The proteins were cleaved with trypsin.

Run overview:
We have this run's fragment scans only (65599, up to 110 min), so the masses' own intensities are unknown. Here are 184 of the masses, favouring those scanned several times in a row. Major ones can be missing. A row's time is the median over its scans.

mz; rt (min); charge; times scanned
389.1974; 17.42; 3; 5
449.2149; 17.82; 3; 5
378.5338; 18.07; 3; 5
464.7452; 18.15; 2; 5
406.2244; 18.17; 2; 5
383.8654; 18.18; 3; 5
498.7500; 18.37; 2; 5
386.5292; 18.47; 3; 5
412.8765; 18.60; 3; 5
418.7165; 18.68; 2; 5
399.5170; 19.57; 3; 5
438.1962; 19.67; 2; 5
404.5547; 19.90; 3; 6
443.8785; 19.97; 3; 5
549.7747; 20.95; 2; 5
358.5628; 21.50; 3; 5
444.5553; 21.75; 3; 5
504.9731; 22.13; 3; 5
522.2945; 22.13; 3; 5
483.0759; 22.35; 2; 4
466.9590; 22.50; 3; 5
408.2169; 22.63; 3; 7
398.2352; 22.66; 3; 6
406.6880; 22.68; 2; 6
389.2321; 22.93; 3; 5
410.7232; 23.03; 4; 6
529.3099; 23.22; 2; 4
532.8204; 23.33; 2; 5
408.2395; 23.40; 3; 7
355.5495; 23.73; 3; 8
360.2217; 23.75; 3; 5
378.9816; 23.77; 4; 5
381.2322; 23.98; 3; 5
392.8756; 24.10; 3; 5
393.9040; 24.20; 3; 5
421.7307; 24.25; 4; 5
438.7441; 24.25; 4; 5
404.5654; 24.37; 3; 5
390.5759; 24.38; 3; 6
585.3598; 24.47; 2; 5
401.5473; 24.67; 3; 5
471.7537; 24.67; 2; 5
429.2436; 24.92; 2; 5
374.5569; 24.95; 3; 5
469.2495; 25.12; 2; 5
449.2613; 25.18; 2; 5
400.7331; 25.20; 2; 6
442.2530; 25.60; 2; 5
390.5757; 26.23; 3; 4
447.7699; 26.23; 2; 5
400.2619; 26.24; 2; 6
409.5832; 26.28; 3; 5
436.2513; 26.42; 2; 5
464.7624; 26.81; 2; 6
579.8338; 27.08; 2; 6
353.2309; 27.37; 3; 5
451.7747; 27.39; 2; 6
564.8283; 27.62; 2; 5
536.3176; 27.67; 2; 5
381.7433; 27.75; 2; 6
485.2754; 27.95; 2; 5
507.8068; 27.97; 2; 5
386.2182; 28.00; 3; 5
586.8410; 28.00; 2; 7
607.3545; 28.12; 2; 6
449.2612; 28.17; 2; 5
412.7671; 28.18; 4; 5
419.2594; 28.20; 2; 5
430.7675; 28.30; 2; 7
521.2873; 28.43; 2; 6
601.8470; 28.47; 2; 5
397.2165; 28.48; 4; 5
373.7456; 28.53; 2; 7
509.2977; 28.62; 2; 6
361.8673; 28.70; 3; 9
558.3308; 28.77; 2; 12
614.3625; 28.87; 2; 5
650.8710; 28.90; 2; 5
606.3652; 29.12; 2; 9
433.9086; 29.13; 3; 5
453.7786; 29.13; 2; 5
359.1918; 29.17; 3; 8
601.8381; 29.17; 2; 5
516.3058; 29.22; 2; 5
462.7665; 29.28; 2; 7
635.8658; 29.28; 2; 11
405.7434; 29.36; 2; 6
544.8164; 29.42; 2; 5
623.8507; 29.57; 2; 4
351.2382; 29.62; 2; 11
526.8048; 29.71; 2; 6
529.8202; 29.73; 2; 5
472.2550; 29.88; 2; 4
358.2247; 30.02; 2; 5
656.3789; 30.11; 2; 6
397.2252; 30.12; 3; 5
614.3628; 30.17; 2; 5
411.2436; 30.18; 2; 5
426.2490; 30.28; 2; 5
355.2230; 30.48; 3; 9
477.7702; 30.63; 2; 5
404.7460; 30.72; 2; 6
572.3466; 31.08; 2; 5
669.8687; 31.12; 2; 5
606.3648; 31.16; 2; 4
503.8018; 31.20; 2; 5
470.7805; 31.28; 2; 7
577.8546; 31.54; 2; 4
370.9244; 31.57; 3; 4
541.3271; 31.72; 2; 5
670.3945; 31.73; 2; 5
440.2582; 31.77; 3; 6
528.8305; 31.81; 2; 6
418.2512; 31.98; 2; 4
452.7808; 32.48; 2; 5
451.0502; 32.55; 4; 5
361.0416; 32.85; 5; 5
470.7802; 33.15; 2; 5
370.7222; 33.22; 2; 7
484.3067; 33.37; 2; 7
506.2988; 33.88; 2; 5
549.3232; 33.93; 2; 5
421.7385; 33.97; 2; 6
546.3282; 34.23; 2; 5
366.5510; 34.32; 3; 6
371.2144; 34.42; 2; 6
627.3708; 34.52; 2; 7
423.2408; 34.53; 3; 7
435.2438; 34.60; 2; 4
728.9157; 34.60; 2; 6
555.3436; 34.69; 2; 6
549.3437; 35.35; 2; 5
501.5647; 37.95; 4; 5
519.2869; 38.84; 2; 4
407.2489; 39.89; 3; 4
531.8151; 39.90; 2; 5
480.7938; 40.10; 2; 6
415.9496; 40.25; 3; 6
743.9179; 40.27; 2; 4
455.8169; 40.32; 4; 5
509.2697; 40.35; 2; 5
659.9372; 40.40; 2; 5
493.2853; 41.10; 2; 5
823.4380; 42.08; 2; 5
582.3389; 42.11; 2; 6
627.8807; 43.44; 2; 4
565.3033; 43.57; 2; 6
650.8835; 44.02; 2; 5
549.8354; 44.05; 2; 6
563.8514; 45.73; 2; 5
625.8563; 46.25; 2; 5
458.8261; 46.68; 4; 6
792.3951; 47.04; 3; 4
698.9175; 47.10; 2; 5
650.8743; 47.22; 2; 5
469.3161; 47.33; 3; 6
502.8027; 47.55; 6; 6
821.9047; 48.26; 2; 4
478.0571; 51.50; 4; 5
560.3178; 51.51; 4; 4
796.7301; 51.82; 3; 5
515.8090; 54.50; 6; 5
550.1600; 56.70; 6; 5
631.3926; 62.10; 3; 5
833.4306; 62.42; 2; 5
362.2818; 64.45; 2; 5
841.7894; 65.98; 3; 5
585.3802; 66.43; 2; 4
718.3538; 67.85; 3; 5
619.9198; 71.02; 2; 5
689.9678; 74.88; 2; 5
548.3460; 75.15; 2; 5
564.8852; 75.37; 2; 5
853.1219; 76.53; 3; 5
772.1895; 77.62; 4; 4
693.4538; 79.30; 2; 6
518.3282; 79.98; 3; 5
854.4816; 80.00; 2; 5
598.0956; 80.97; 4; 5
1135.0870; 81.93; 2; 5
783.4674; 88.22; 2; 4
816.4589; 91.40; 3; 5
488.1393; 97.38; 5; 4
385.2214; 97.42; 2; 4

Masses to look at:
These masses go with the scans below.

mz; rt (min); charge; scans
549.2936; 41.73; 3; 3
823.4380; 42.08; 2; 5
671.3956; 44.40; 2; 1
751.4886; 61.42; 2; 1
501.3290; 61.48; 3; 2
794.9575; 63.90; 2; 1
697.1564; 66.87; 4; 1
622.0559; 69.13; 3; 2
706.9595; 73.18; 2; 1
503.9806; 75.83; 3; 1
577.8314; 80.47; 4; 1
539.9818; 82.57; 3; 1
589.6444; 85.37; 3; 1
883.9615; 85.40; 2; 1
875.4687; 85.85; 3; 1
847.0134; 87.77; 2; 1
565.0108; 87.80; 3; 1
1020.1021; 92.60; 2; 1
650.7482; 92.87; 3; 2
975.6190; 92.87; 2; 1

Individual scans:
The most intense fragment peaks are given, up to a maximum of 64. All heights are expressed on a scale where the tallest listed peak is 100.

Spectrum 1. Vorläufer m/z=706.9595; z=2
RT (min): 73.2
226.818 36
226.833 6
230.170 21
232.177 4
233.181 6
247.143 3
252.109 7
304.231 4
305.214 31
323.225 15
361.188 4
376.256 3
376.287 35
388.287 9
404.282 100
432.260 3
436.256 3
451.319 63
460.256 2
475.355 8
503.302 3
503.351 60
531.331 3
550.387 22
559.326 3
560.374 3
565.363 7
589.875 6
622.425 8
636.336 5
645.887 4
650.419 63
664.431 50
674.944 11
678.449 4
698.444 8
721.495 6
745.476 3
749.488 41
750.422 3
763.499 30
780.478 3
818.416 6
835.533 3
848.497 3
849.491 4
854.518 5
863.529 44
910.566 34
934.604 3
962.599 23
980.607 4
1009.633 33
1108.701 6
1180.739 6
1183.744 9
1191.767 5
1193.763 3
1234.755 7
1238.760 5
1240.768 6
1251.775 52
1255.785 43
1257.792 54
Leading candidate: (tmtpro)-VVFVNVK(tmtpro) (0.99)
Matched peaks:
mz,ion
404.282,b1
650.419,b3
451.319,y1
503.351,b2
664.431,y3
863.529,b5
749.488,b4
376.287,a1
910.566,y5
1009.633,y6
305.214,cleaved tag
763.499,y4
962.599,b6
550.387,y2
622.425,a3
698.444,parent-NH3^2
475.355,a2
721.495,a4
361.188,int. FVN
247.143,int. VF
934.604,a6
835.533,a5
460.256,int. VFVN

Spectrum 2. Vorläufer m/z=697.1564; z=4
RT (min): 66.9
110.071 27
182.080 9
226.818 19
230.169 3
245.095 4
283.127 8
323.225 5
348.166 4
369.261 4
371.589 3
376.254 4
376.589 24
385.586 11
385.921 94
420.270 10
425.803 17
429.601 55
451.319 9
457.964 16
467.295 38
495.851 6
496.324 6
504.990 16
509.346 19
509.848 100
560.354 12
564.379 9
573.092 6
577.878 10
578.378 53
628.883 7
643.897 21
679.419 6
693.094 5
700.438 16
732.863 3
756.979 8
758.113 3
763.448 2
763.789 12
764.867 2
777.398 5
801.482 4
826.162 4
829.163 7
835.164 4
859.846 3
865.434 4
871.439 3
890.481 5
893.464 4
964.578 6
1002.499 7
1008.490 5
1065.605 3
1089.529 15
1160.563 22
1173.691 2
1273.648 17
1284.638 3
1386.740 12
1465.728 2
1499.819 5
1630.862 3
Leading candidate: (tmtpro)-K(tmtpro)IPAHMIIIASHRPDITTY (0.99)
Matched peaks:
mz,ion
509.848,b4^2
385.921,b5^3
429.601,b6^3
578.378,b5^2
467.295,b7^3
110.071,immonium H
1160.563,y10
643.897,b6^2
1273.648,y11
425.803,b2^2
700.438,b7^2
504.990,b8^3
1089.529,y9
1386.740,y12
763.789,b15^3
182.080,y1
756.979,b8^2
283.127,y2
1002.499,y8
693.094,b13^3
1499.819,y13
801.482,b16^3
369.261,b1^2
835.164,b17^3
865.434,y7
1630.862,y14

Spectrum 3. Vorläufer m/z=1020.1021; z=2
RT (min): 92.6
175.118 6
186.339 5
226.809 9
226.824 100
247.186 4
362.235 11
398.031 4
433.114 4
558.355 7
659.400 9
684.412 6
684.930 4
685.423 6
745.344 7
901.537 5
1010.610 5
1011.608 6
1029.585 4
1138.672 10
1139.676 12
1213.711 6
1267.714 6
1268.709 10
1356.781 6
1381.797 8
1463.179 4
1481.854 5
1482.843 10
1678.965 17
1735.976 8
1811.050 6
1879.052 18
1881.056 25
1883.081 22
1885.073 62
Leading candidate: (tmtpro)-GPVTLEQLAAAPWILR (0.99)
Matched peaks:
mz,ion
1139.676,y10 isotope
362.235,b1
1138.672,y10
659.400,b4
558.355,b3
1213.711,b9
684.412,y5
1267.714,y11
175.118,y1
1481.854,y13
901.537,b6
1010.610,y9
1029.585,b7

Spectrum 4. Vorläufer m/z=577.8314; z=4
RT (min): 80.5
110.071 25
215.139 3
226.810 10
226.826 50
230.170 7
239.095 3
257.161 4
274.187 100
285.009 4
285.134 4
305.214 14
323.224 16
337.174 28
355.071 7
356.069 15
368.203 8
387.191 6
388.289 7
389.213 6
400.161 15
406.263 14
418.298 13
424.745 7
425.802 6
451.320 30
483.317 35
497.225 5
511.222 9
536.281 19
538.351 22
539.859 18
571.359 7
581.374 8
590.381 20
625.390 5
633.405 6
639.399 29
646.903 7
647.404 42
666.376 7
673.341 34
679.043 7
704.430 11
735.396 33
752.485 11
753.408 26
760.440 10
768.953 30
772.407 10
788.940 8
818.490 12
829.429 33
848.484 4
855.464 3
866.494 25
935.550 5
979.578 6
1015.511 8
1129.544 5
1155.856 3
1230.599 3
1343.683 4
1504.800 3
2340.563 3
Leading candidate: (tmtpro)-IK(tmtpro)DLTNWGVHFDVR (0.99)
Matched peaks:
mz,ion
274.187,y2
647.404,b6^2
483.317,b3^2
673.341,y5
829.429,y7
768.953,b8^2
337.174,y5^2
110.071,immonium H
590.381,b5^2
536.281,y4
539.859,b4^2
400.161,int. HFD
305.214,cleaved tag
418.298,b1
818.490,b9^2
772.407,y6
760.440,b8-NH3^2
581.374,b5-H2O^2
1015.511,y8
679.043,b12^3
389.213,y3
425.802,b2^2
1129.544,y9
1343.683,y11
285.134,int. HF
257.161,y2-NH3
215.139,int. LT
1230.599,y10

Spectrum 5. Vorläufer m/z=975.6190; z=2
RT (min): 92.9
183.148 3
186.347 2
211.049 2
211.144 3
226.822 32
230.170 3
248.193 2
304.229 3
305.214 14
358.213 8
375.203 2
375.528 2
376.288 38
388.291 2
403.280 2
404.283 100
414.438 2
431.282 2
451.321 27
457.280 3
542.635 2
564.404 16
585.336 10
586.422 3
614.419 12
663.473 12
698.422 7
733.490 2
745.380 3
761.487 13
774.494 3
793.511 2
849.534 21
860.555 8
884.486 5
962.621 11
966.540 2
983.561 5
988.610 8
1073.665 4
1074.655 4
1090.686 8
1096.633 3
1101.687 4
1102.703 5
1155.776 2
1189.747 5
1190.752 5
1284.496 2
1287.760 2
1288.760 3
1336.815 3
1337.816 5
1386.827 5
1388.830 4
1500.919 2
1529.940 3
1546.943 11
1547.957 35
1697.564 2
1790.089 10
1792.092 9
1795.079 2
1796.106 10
Leading candidate: (tmtpro)-VPLFVQIGEVIK(tmtpro) (0.99)
Matched peaks:
mz,ion
404.283,b1
376.288,a1
451.321,y1
849.534,y5
564.404,y2
305.214,cleaved tag
761.487,b4
663.473,y3
614.419,b3
1546.943,y11
962.621,y6
585.336,int. PLFVQ
860.555,b5
988.610,b6
358.213,int. PLF
1090.686,y7
698.422,int. PLFVQI
1190.752,y8 isotope
1386.827,b10
1337.816,y9 isotope
1189.747,y8
1101.687,b7
1288.760,b9 isotope
457.280,int. PLFV
1336.815,y9
1529.940,y11-NH3
211.144,int. PL
586.422,a3
183.148,int. PL-CO
375.203,int. FVQ
733.490,a4
1287.760,b9

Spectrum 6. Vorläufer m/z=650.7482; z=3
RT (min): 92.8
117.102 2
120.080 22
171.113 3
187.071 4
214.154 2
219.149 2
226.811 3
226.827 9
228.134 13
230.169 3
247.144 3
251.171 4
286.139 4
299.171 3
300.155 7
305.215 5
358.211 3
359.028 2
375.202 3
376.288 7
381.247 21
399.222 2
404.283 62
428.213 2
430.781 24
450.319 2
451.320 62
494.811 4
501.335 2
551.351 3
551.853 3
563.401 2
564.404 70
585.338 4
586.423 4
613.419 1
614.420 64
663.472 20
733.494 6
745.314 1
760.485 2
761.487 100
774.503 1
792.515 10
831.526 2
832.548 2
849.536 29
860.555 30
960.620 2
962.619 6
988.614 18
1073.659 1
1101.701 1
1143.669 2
The same neutral mass as scan 5, at another charge and at about the same time. Recurring here: scan 5's b5, b6, b7, y1, y2, y3, y5 and y6.
Leading candidate: (tmtpro)-VPLFVQIGEVIK(tmtpro) (0.99)
Matched peaks:
mz,ion
761.487,b4
564.404,y2
614.420,b3
404.283,b1
451.320,y1
860.555,b5
849.536,y5
120.080,immonium F
663.472,y3
988.614,b6
228.134,int. VQ
792.515,y4
300.155,int. IGE
376.288,a1
733.494,a4
962.619,y6
305.215,cleaved tag
585.338,int. PLFVQ
286.139,int. GEV
187.071,int. GE
586.423,a3
299.171,int. QIG
171.113,int. IG
247.144,int. FV
358.211,int. PLF
375.202,int. FVQ
399.222,int. IGEV
219.149,int. FV-CO
831.526,y5-H2O
428.213,int. QIGE
501.335,b2
960.620,a6
1073.659,y7-NH3
774.503,y4-H2O
1101.701,b7

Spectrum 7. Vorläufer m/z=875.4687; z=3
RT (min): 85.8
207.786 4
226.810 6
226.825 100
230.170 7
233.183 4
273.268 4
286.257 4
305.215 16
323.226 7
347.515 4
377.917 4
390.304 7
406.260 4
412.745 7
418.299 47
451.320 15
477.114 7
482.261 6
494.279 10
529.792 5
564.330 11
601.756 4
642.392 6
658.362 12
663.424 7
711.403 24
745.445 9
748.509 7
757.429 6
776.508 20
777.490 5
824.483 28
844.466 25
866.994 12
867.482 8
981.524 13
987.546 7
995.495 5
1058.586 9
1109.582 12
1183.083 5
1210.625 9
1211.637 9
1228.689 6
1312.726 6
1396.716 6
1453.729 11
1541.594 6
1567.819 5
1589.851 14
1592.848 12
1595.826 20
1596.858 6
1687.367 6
Leading candidate: (tmtpro)-TASFLYALGWTQHSVGAQNIR (0.99)
Matched peaks:
mz,ion
824.483,b5
844.466,y8
711.403,b4
305.215,cleaved tag
981.524,y9
658.362,y6
1109.582,y10
1453.729,y13
564.330,b3
1211.637,y11 isotope
1058.586,b7
1210.625,y11
987.546,b6
757.429,y7
1228.689,b9
482.261,y9-H2O^2
1396.716,y12
406.260,b1

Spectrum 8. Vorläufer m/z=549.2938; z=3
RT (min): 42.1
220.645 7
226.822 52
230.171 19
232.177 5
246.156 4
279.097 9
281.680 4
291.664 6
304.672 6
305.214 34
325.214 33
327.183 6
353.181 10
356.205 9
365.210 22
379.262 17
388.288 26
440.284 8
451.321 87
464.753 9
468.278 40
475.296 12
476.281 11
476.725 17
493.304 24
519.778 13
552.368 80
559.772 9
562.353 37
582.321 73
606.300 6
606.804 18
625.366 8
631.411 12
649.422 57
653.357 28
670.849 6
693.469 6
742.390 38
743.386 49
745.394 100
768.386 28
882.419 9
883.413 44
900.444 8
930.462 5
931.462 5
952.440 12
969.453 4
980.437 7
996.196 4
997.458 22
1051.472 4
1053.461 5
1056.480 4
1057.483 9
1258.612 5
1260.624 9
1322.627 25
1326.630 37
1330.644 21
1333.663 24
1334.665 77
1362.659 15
Leading candidate: (tmtpro)-YNAN(deam)DNPTK(tmtpro) (0.99)
Matched peaks:
mz,ion
451.321,y1
552.368,y2
582.321,b2
649.422,y3
883.413,b5
468.278,b1
305.214,cleaved tag
325.214,y3^2
768.386,b4
653.357,b3
997.458,b6
631.411,y3-H2O
440.284,a1
625.366,a3
980.437,b6-NH3

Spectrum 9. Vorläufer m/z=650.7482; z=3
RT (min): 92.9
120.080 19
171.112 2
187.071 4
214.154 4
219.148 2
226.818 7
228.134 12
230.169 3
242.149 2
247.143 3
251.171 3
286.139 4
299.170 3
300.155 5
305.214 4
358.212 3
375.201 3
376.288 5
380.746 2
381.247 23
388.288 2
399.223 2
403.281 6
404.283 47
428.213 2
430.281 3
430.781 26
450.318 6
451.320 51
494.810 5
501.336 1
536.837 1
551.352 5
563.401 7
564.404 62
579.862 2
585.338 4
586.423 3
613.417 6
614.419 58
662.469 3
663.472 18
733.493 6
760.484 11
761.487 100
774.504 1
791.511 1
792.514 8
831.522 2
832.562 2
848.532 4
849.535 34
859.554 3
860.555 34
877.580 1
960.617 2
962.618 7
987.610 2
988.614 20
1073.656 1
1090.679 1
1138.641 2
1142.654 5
The same precursor as scan 6 and at about the same time. Recurring here: that scan's b5, b6, y1, y2, y3, y4, y5 and y6.
Leading candidate: (tmtpro)-VPLFVQIGEVIK(tmtpro) (0.99)
Matched peaks:
mz,ion
761.487,b4
564.404,y2
614.419,b3
451.320,y1
404.283,b1
849.535,y5
860.555,b5
988.614,b6
120.080,immonium F
663.472,y3
228.134,int. VQ
792.514,y4
962.618,y6
733.493,a4
300.155,int. IGE
376.288,a1
187.071,int. GE
585.338,int. PLFVQ
286.139,int. GEV
214.154,int. QI-CO
305.214,cleaved tag
586.423,a3
375.201,int. FVQ
247.143,int. FV
299.170,int. QIG
358.212,int. PLF
242.149,int. QI
831.522,y5-H2O
171.112,int. IG
399.223,int. IGEV
428.213,int. QIGE
219.148,int. FV-CO
960.617,a6
832.562,a5
774.504,y4-H2O
1073.656,y7-NH3
1090.679,y7
536.837,y7-H2O^2
501.336,b2

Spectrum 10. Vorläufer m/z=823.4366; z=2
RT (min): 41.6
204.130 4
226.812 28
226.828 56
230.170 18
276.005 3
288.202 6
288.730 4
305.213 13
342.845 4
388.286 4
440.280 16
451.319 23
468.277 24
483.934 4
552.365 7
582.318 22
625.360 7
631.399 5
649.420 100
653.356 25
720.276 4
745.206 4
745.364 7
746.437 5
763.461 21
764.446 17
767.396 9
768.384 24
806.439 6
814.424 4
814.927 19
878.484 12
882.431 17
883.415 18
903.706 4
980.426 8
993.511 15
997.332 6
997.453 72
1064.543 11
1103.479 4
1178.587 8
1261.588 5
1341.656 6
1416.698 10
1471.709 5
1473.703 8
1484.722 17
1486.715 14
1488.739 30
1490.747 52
The same neutral mass as scan 8, in a different charge state and at about the same time. Recurring here: that scan's b2, b3, b4, b5, b6, y1, y2 and y3.
Leading candidate: (tmtpro)-YNAN(deam)DNPTK(tmtpro) (0.95)
Matched peaks:
mz,ion
649.420,y3
997.453,b6
653.356,b3
768.384,b4
468.277,b1
451.319,y1
582.318,b2
763.461,y4
814.927,parent-NH3^2
883.415,b5
440.280,a1
993.511,y6
305.213,cleaved tag
878.484,y5
1064.543,y7
980.426,b6-NH3
1178.587,y8
625.360,a3
552.365,y2
631.399,y3-H2O
746.437,y4-NH3
814.424,parent-H2O^2

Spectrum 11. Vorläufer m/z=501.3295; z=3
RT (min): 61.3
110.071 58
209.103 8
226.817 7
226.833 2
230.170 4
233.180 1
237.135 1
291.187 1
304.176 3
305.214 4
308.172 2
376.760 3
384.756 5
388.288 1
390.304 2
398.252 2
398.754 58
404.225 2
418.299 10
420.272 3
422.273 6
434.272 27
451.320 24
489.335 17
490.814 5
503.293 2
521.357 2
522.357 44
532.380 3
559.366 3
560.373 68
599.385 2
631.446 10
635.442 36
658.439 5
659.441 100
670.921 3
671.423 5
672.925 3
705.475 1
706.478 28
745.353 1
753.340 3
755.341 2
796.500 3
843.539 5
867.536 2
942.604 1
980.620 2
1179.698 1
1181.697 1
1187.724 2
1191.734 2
Leading candidate: (tmtpro)-LAAVHALAK(tmtpro) (0.99)
Matched peaks:
mz,ion
659.441,b4
560.373,b3
398.754,b5^2
110.071,immonium H
522.357,y2
635.442,y3
706.478,y4
434.272,b6^2
451.320,y1
489.335,b2
631.446,a4
418.299,b1
209.103,int. HA
422.273,y5^2
490.814,b7^2
843.539,y5
305.214,cleaved tag
532.380,a3
796.500,b5
390.304,a1
308.172,int. AVH
867.536,b6
980.620,b7
942.604,y6
237.135,int. VH

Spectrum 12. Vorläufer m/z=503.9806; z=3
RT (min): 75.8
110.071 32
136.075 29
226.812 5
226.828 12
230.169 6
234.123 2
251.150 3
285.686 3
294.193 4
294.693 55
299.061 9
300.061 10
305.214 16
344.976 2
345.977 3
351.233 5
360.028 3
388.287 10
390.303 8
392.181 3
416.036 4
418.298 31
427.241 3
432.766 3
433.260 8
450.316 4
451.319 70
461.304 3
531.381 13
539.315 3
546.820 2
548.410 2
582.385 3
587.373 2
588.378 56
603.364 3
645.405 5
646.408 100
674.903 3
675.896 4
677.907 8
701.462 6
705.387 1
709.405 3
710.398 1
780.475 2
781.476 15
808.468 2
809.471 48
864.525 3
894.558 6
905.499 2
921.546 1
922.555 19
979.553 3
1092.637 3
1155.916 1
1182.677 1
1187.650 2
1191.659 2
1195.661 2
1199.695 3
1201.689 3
Leading candidate: (tmtpro)-ILDYLHK(tmtpro) (0.99)
Matched peaks:
mz,ion
646.408,b3
451.319,y1
588.378,y2
294.693,y2^2
809.471,b4
110.071,immonium H
418.298,b1
136.075,immonium Y
922.555,b5
305.214,cleaved tag
781.476,a4
531.381,b2
390.303,a1
701.462,y3
894.558,a5
351.233,y3^2
979.553,y5
251.150,int. LH
1092.637,y6
432.766,y4^2
864.525,y4
392.181,int. LDY
546.820,y6^2

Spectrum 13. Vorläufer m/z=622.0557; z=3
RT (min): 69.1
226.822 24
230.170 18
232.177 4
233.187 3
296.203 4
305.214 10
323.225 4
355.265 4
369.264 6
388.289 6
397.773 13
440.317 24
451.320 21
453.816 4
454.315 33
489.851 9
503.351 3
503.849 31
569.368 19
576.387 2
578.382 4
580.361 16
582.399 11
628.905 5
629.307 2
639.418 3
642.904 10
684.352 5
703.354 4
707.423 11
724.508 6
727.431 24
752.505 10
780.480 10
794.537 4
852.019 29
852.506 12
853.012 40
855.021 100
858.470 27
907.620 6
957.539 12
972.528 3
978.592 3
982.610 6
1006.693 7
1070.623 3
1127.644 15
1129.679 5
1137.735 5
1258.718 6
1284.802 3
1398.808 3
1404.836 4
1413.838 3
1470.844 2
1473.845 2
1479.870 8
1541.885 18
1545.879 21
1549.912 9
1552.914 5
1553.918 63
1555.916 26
Leading candidate: (tmtpro)-K(tmtpro)GIVMFEK(tmtpro) (0.99)
Matched peaks:
mz,ion
454.315,b3^2
503.849,b4^2
858.470,y4
727.431,y3
451.320,y1
569.368,b5^2
580.361,y2
1127.644,y7
397.773,b2^2
957.539,y5
707.423,b7^2
305.214,cleaved tag
642.904,b6^2
1006.693,b4
369.264,b1^2
907.620,b3
1137.735,b5
794.537,b2
1284.802,b6
1070.623,y6
1413.838,b7

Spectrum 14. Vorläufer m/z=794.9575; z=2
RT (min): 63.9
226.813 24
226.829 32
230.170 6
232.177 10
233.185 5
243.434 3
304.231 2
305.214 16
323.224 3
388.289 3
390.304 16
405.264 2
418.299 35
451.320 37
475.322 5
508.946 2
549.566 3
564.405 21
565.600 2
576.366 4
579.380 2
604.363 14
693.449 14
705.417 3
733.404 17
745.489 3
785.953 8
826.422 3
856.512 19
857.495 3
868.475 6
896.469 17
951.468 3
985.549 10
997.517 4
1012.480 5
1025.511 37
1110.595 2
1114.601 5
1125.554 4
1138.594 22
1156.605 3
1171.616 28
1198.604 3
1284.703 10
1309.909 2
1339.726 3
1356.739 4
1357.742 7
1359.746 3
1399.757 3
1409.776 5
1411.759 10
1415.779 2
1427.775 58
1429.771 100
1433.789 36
Leading candidate: (tmtpro)-IGEEYELK(tmtpro) (0.99)
Matched peaks:
mz,ion
451.320,y1
1025.511,b6
418.299,b1
1171.616,y7
1138.594,b7
564.405,y2
856.512,y4
733.404,b4
896.469,b5
390.304,a1
305.214,cleaved tag
693.449,y3
604.363,b3
985.549,y5
785.953,parent-H2O^2
868.475,a5
475.322,b2
1114.601,y6
997.517,a6
576.366,a3
1110.595,a7

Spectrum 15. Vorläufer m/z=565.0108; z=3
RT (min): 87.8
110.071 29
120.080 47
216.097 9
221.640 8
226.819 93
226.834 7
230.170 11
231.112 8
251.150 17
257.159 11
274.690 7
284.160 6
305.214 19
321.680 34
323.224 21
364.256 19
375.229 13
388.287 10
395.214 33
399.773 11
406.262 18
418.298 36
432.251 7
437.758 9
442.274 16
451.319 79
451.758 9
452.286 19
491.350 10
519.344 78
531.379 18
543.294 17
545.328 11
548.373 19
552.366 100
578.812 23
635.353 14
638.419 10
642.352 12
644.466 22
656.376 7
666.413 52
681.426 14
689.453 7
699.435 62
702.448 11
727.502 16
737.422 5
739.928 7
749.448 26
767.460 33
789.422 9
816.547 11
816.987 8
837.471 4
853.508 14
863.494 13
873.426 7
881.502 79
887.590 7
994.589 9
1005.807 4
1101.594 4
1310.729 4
Leading candidate: (tmtpro)-TLFTNIFTK(tmtpro) (0.99)
Matched peaks:
mz,ion
552.366,y2
451.319,y1
881.502,b5
519.344,b2
699.435,y3
666.413,b3
120.080,immonium F
767.460,b4
749.448,b4-H2O
305.214,cleaved tag
406.262,b1
681.426,y3-H2O
853.508,a5
863.494,b5-H2O
638.419,a3
491.350,a2
994.589,b6
216.097,int. TN

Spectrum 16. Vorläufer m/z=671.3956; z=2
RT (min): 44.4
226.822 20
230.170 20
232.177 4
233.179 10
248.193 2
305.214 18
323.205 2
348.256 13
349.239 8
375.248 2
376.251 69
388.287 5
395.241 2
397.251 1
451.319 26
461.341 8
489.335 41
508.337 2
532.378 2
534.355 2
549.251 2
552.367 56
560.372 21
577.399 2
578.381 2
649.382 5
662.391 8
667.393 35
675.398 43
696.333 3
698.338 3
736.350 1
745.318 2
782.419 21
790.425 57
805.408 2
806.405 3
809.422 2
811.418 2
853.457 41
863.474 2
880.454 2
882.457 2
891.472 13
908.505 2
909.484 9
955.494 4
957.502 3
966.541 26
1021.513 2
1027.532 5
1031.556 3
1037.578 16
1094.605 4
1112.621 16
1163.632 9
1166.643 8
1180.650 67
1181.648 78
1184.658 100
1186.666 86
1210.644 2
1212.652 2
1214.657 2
Leading candidate: (tmtpro)-AIADDTK(tmtpro) (0.99)
Matched peaks:
mz,ion
376.251,b1
790.425,b5
552.367,y2
675.398,b4
489.335,b2
853.457,y5
667.393,y3
966.541,y6
451.319,y1
560.372,b3
782.419,y4
305.214,cleaved tag
891.472,b6
348.256,a1
662.391,parent-H2O^2
461.341,a2
649.382,y3-H2O
863.474,a6
532.378,a3
534.355,y2-H2O

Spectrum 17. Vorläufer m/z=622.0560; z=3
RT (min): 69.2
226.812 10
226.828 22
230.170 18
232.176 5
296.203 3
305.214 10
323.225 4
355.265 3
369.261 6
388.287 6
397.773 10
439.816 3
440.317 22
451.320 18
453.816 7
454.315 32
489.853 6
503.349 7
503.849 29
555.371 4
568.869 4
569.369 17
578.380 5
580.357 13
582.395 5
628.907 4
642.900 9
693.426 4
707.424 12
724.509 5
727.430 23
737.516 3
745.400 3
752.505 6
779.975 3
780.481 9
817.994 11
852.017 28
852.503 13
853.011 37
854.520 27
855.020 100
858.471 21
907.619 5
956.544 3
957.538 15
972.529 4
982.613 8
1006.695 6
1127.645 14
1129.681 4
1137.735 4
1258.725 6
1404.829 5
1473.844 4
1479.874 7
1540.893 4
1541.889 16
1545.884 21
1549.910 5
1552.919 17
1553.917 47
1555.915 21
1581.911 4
Same precursor as scan 13 and at about the same time. Recurring here: that scan's b6^2, b7^2, y1, y2, y3, y4, y5 and y7.
Leading candidate: (tmtpro)-K(tmtpro)GIVMFEK(tmtpro) (0.99)
Matched peaks:
mz,ion
454.315,b3^2
503.849,b4^2
727.430,y3
858.471,y4
451.320,y1
569.369,b5^2
957.538,y5
1127.645,y7
580.357,y2
707.424,b7^2
397.773,b2^2
305.214,cleaved tag
642.900,b6^2
1006.695,b4
369.261,b1^2
907.619,b3
1137.735,b5
737.516,b1

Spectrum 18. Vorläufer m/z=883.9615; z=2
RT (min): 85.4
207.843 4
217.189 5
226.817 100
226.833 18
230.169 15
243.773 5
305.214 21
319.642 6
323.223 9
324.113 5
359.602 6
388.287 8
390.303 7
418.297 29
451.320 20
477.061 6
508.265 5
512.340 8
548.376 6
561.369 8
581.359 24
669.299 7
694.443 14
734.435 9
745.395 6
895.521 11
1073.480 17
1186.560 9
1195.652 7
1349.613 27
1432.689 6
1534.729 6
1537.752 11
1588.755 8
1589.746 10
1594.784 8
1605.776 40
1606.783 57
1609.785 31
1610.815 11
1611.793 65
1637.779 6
Leading candidate: (tmtpro)-LYLSNWNYFSR (0.99)
Matched peaks:
mz,ion
418.297,b1
1349.613,y10
581.359,b2
305.214,cleaved tag
1073.480,y8
694.443,b3
895.521,b5
1186.560,y9
669.299,y5-NH3
1195.652,b7
390.303,a1

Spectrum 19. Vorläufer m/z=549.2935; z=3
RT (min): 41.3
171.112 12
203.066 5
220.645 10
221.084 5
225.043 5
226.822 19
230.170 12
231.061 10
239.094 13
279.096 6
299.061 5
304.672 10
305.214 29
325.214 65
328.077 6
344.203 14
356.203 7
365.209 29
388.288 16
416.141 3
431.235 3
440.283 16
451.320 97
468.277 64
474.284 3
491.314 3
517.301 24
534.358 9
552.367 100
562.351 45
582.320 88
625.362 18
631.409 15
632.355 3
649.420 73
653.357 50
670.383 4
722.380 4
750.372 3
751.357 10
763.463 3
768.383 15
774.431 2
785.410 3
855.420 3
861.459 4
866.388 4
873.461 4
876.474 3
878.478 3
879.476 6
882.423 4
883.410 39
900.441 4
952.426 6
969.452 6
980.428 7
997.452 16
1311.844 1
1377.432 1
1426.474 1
Same neutral mass as scan 10, at another charge and at about the same time. Shared peaks include scan 10's b3, b4, b5, b6, y1, y2, y3 and y4.
Leading candidate: (tmtpro)-YNAN(deam)DNPTK(tmtpro) (0.99)
Matched peaks:
mz,ion
552.367,y2
451.320,y1
582.320,b2
649.420,y3
325.214,y3^2
468.277,b1
653.357,b3
883.410,b5
305.214,cleaved tag
625.362,a3
440.283,a1
997.452,b6
768.383,b4
631.409,y3-H2O
751.357,b4-NH3
231.061,int. N(deam)D
534.358,y2-H2O
980.428,b6-NH3
969.452,a6
203.066,int. N(deam)D-CO
866.388,b5-NH3
861.459,y5-NH3
416.141,int. NAN(deam)D
763.463,y4
855.420,a5
431.235,y5-NH3^2
750.372,b4-H2O

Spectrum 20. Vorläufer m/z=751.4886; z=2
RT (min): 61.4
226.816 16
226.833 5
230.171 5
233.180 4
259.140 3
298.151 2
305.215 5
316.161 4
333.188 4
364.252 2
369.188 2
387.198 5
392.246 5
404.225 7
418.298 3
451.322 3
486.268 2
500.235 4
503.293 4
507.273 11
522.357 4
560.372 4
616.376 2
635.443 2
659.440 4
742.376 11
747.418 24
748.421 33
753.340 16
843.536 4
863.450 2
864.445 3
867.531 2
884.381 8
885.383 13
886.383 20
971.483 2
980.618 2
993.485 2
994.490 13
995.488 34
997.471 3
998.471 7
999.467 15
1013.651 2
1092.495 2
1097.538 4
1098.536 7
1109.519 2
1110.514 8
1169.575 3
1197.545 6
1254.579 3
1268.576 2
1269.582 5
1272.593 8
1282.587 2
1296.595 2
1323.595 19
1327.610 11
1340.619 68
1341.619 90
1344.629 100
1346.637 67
The same neutral mass as scan 11, in a different charge state and at about the same time. Shared peaks include scan 11's b3, b4, b6, b7, y1, y2, y3 and y5.
Leading candidate: (tmtpro)-LAAVHALAK(tmtpro) (0.90)
Matched peaks:
mz,ion
305.215,cleaved tag
560.372,b3
843.536,y5
659.440,b4
522.357,y2
451.322,y1
418.298,b1
1013.651,y7
635.443,y3
980.618,b7
867.531,b6
Looks chimeric with: (tmtpro)-SDMDMIVAGTR (2+, m/z 750.38): y3 333.188, y4 404.225, y5 503.293, b2 507.273, y6 616.376, y7 747.418, b4 753.340, b5 884.381, y9 993.485, b6 997.471

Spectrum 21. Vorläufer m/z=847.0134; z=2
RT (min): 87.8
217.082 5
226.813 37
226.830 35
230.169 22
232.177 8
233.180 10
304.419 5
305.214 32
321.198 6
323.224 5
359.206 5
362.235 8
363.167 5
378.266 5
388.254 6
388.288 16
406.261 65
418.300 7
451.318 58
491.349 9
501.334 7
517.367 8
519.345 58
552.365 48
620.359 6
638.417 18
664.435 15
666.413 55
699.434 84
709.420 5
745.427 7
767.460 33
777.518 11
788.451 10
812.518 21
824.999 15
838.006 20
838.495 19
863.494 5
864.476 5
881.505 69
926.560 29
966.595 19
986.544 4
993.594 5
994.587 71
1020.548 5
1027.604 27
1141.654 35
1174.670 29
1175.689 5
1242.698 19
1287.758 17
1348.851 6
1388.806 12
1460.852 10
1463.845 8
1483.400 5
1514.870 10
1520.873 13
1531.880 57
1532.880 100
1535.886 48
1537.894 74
Same neutral mass as scan 15, in a different charge state and at about the same time. The peaks in common include that scan's b2, b3, b4, b5, b6, y1, y2 and y3.
Leading candidate: (tmtpro)-TLFTNIFTK(tmtpro) (0.99)
Matched peaks:
mz,ion
699.434,y3
994.587,b6
881.505,b5
406.261,b1
451.318,y1
519.345,b2
666.413,b3
552.365,y2
1141.654,b7
767.460,b4
305.214,cleaved tag
926.560,y5
1174.670,y7
1027.604,y6
812.518,y4
838.006,parent-H2O^2
1242.698,b8
966.595,a6
838.495,parent-NH3^2
638.417,a3
1287.758,y8
491.349,a2
501.334,b2-H2O
863.494,b5-H2O
363.167,int. FTN
864.476,b5-NH3
378.266,a1

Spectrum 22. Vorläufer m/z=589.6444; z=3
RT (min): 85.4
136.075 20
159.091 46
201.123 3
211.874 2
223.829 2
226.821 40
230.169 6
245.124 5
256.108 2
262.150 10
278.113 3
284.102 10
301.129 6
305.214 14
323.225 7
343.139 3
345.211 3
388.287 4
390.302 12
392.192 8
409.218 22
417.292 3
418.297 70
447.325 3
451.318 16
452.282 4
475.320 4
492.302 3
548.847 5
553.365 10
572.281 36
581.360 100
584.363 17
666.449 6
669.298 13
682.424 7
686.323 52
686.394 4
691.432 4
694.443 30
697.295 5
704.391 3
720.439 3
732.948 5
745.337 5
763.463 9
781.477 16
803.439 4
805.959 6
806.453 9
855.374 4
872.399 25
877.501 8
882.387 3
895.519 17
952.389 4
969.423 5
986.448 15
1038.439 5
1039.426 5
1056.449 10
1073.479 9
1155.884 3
The same neutral mass as scan 18, in a different charge state and at about the same time. The peaks in common include scan 18's b1, b2, b3, b5 and y8.
Leading candidate: (tmtpro)-LYLSNWNYFSR (0.99)
Matched peaks:
mz,ion
581.360,b2
418.297,b1
686.323,y5
159.091,immonium W
572.281,y4
694.443,b3
872.399,y6
409.218,y3
136.075,immonium Y
895.519,b5
781.477,b4
986.448,y7
305.214,cleaved tag
669.298,y5-NH3
390.302,a1
262.150,y2
1056.449,y8-NH3
553.365,a2
1073.479,y8
763.463,b4-H2O
392.192,y3-NH3
877.501,b5-H2O
301.129,int. NW
666.449,a3
245.124,y2-NH3
969.423,y7-NH3
855.374,y6-NH3
278.113,int. NY
201.123,int. LS

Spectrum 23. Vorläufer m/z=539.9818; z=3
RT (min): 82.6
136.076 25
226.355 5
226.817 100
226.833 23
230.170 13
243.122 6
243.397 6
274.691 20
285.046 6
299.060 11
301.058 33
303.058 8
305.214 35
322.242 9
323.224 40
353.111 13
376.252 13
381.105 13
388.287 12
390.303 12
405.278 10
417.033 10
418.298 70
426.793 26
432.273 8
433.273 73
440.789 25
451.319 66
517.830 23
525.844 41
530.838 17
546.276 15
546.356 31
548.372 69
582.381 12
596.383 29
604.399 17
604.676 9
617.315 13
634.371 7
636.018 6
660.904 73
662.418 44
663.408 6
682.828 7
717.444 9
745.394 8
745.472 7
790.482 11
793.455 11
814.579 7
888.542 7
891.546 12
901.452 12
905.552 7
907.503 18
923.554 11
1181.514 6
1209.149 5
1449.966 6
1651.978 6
Leading candidate: (tmtpro)-IPFMNYPK(tmtpro) (0.60); (tmtpro)-LPFMNYPK(tmtpro) (0.35)
The sequence fits with Ile and with Leu.
Matched peaks under the best match:
mz,ion
418.298,b1
548.372,y2
451.319,y1
662.418,b3
305.214,cleaved tag
136.076,immonium Y
274.691,y2^2
907.503,b5
390.303,a1
793.455,b4

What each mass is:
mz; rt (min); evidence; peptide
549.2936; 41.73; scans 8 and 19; (tmtpro)-YNAN(deam)DNPTK(tmtpro)
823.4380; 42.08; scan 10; (tmtpro)-YNAN(deam)DNPTK(tmtpro)
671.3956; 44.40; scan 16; (tmtpro)-AIADDTK(tmtpro)
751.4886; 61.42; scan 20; (tmtpro)-LAAVHALAK(tmtpro)
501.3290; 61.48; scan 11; (tmtpro)-LAAVHALAK(tmtpro)
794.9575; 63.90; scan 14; (tmtpro)-IGEEYELK(tmtpro)
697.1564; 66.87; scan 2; (tmtpro)-K(tmtpro)IPAHMIIIASHRPDITTY
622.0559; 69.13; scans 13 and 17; (tmtpro)-K(tmtpro)GIVMFEK(tmtpro)
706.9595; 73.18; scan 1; (tmtpro)-VVFVNVK(tmtpro)
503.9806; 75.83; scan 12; (tmtpro)-ILDYLHK(tmtpro)
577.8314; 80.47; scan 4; (tmtpro)-IK(tmtpro)DLTNWGVHFDVR
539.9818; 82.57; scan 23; (tmtpro)-IPFMNYPK(tmtpro) (I or L uncertain)
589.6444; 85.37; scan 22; (tmtpro)-LYLSNWNYFSR
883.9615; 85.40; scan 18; (tmtpro)-LYLSNWNYFSR
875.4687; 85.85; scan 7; (tmtpro)-TASFLYALGWTQHSVGAQNIR
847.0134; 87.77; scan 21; (tmtpro)-TLFTNIFTK(tmtpro)
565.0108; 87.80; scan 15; (tmtpro)-TLFTNIFTK(tmtpro)
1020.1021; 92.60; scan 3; (tmtpro)-GPVTLEQLAAAPWILR
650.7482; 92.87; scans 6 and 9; (tmtpro)-VPLFVQIGEVIK(tmtpro)
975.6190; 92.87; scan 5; (tmtpro)-VPLFVQIGEVIK(tmtpro)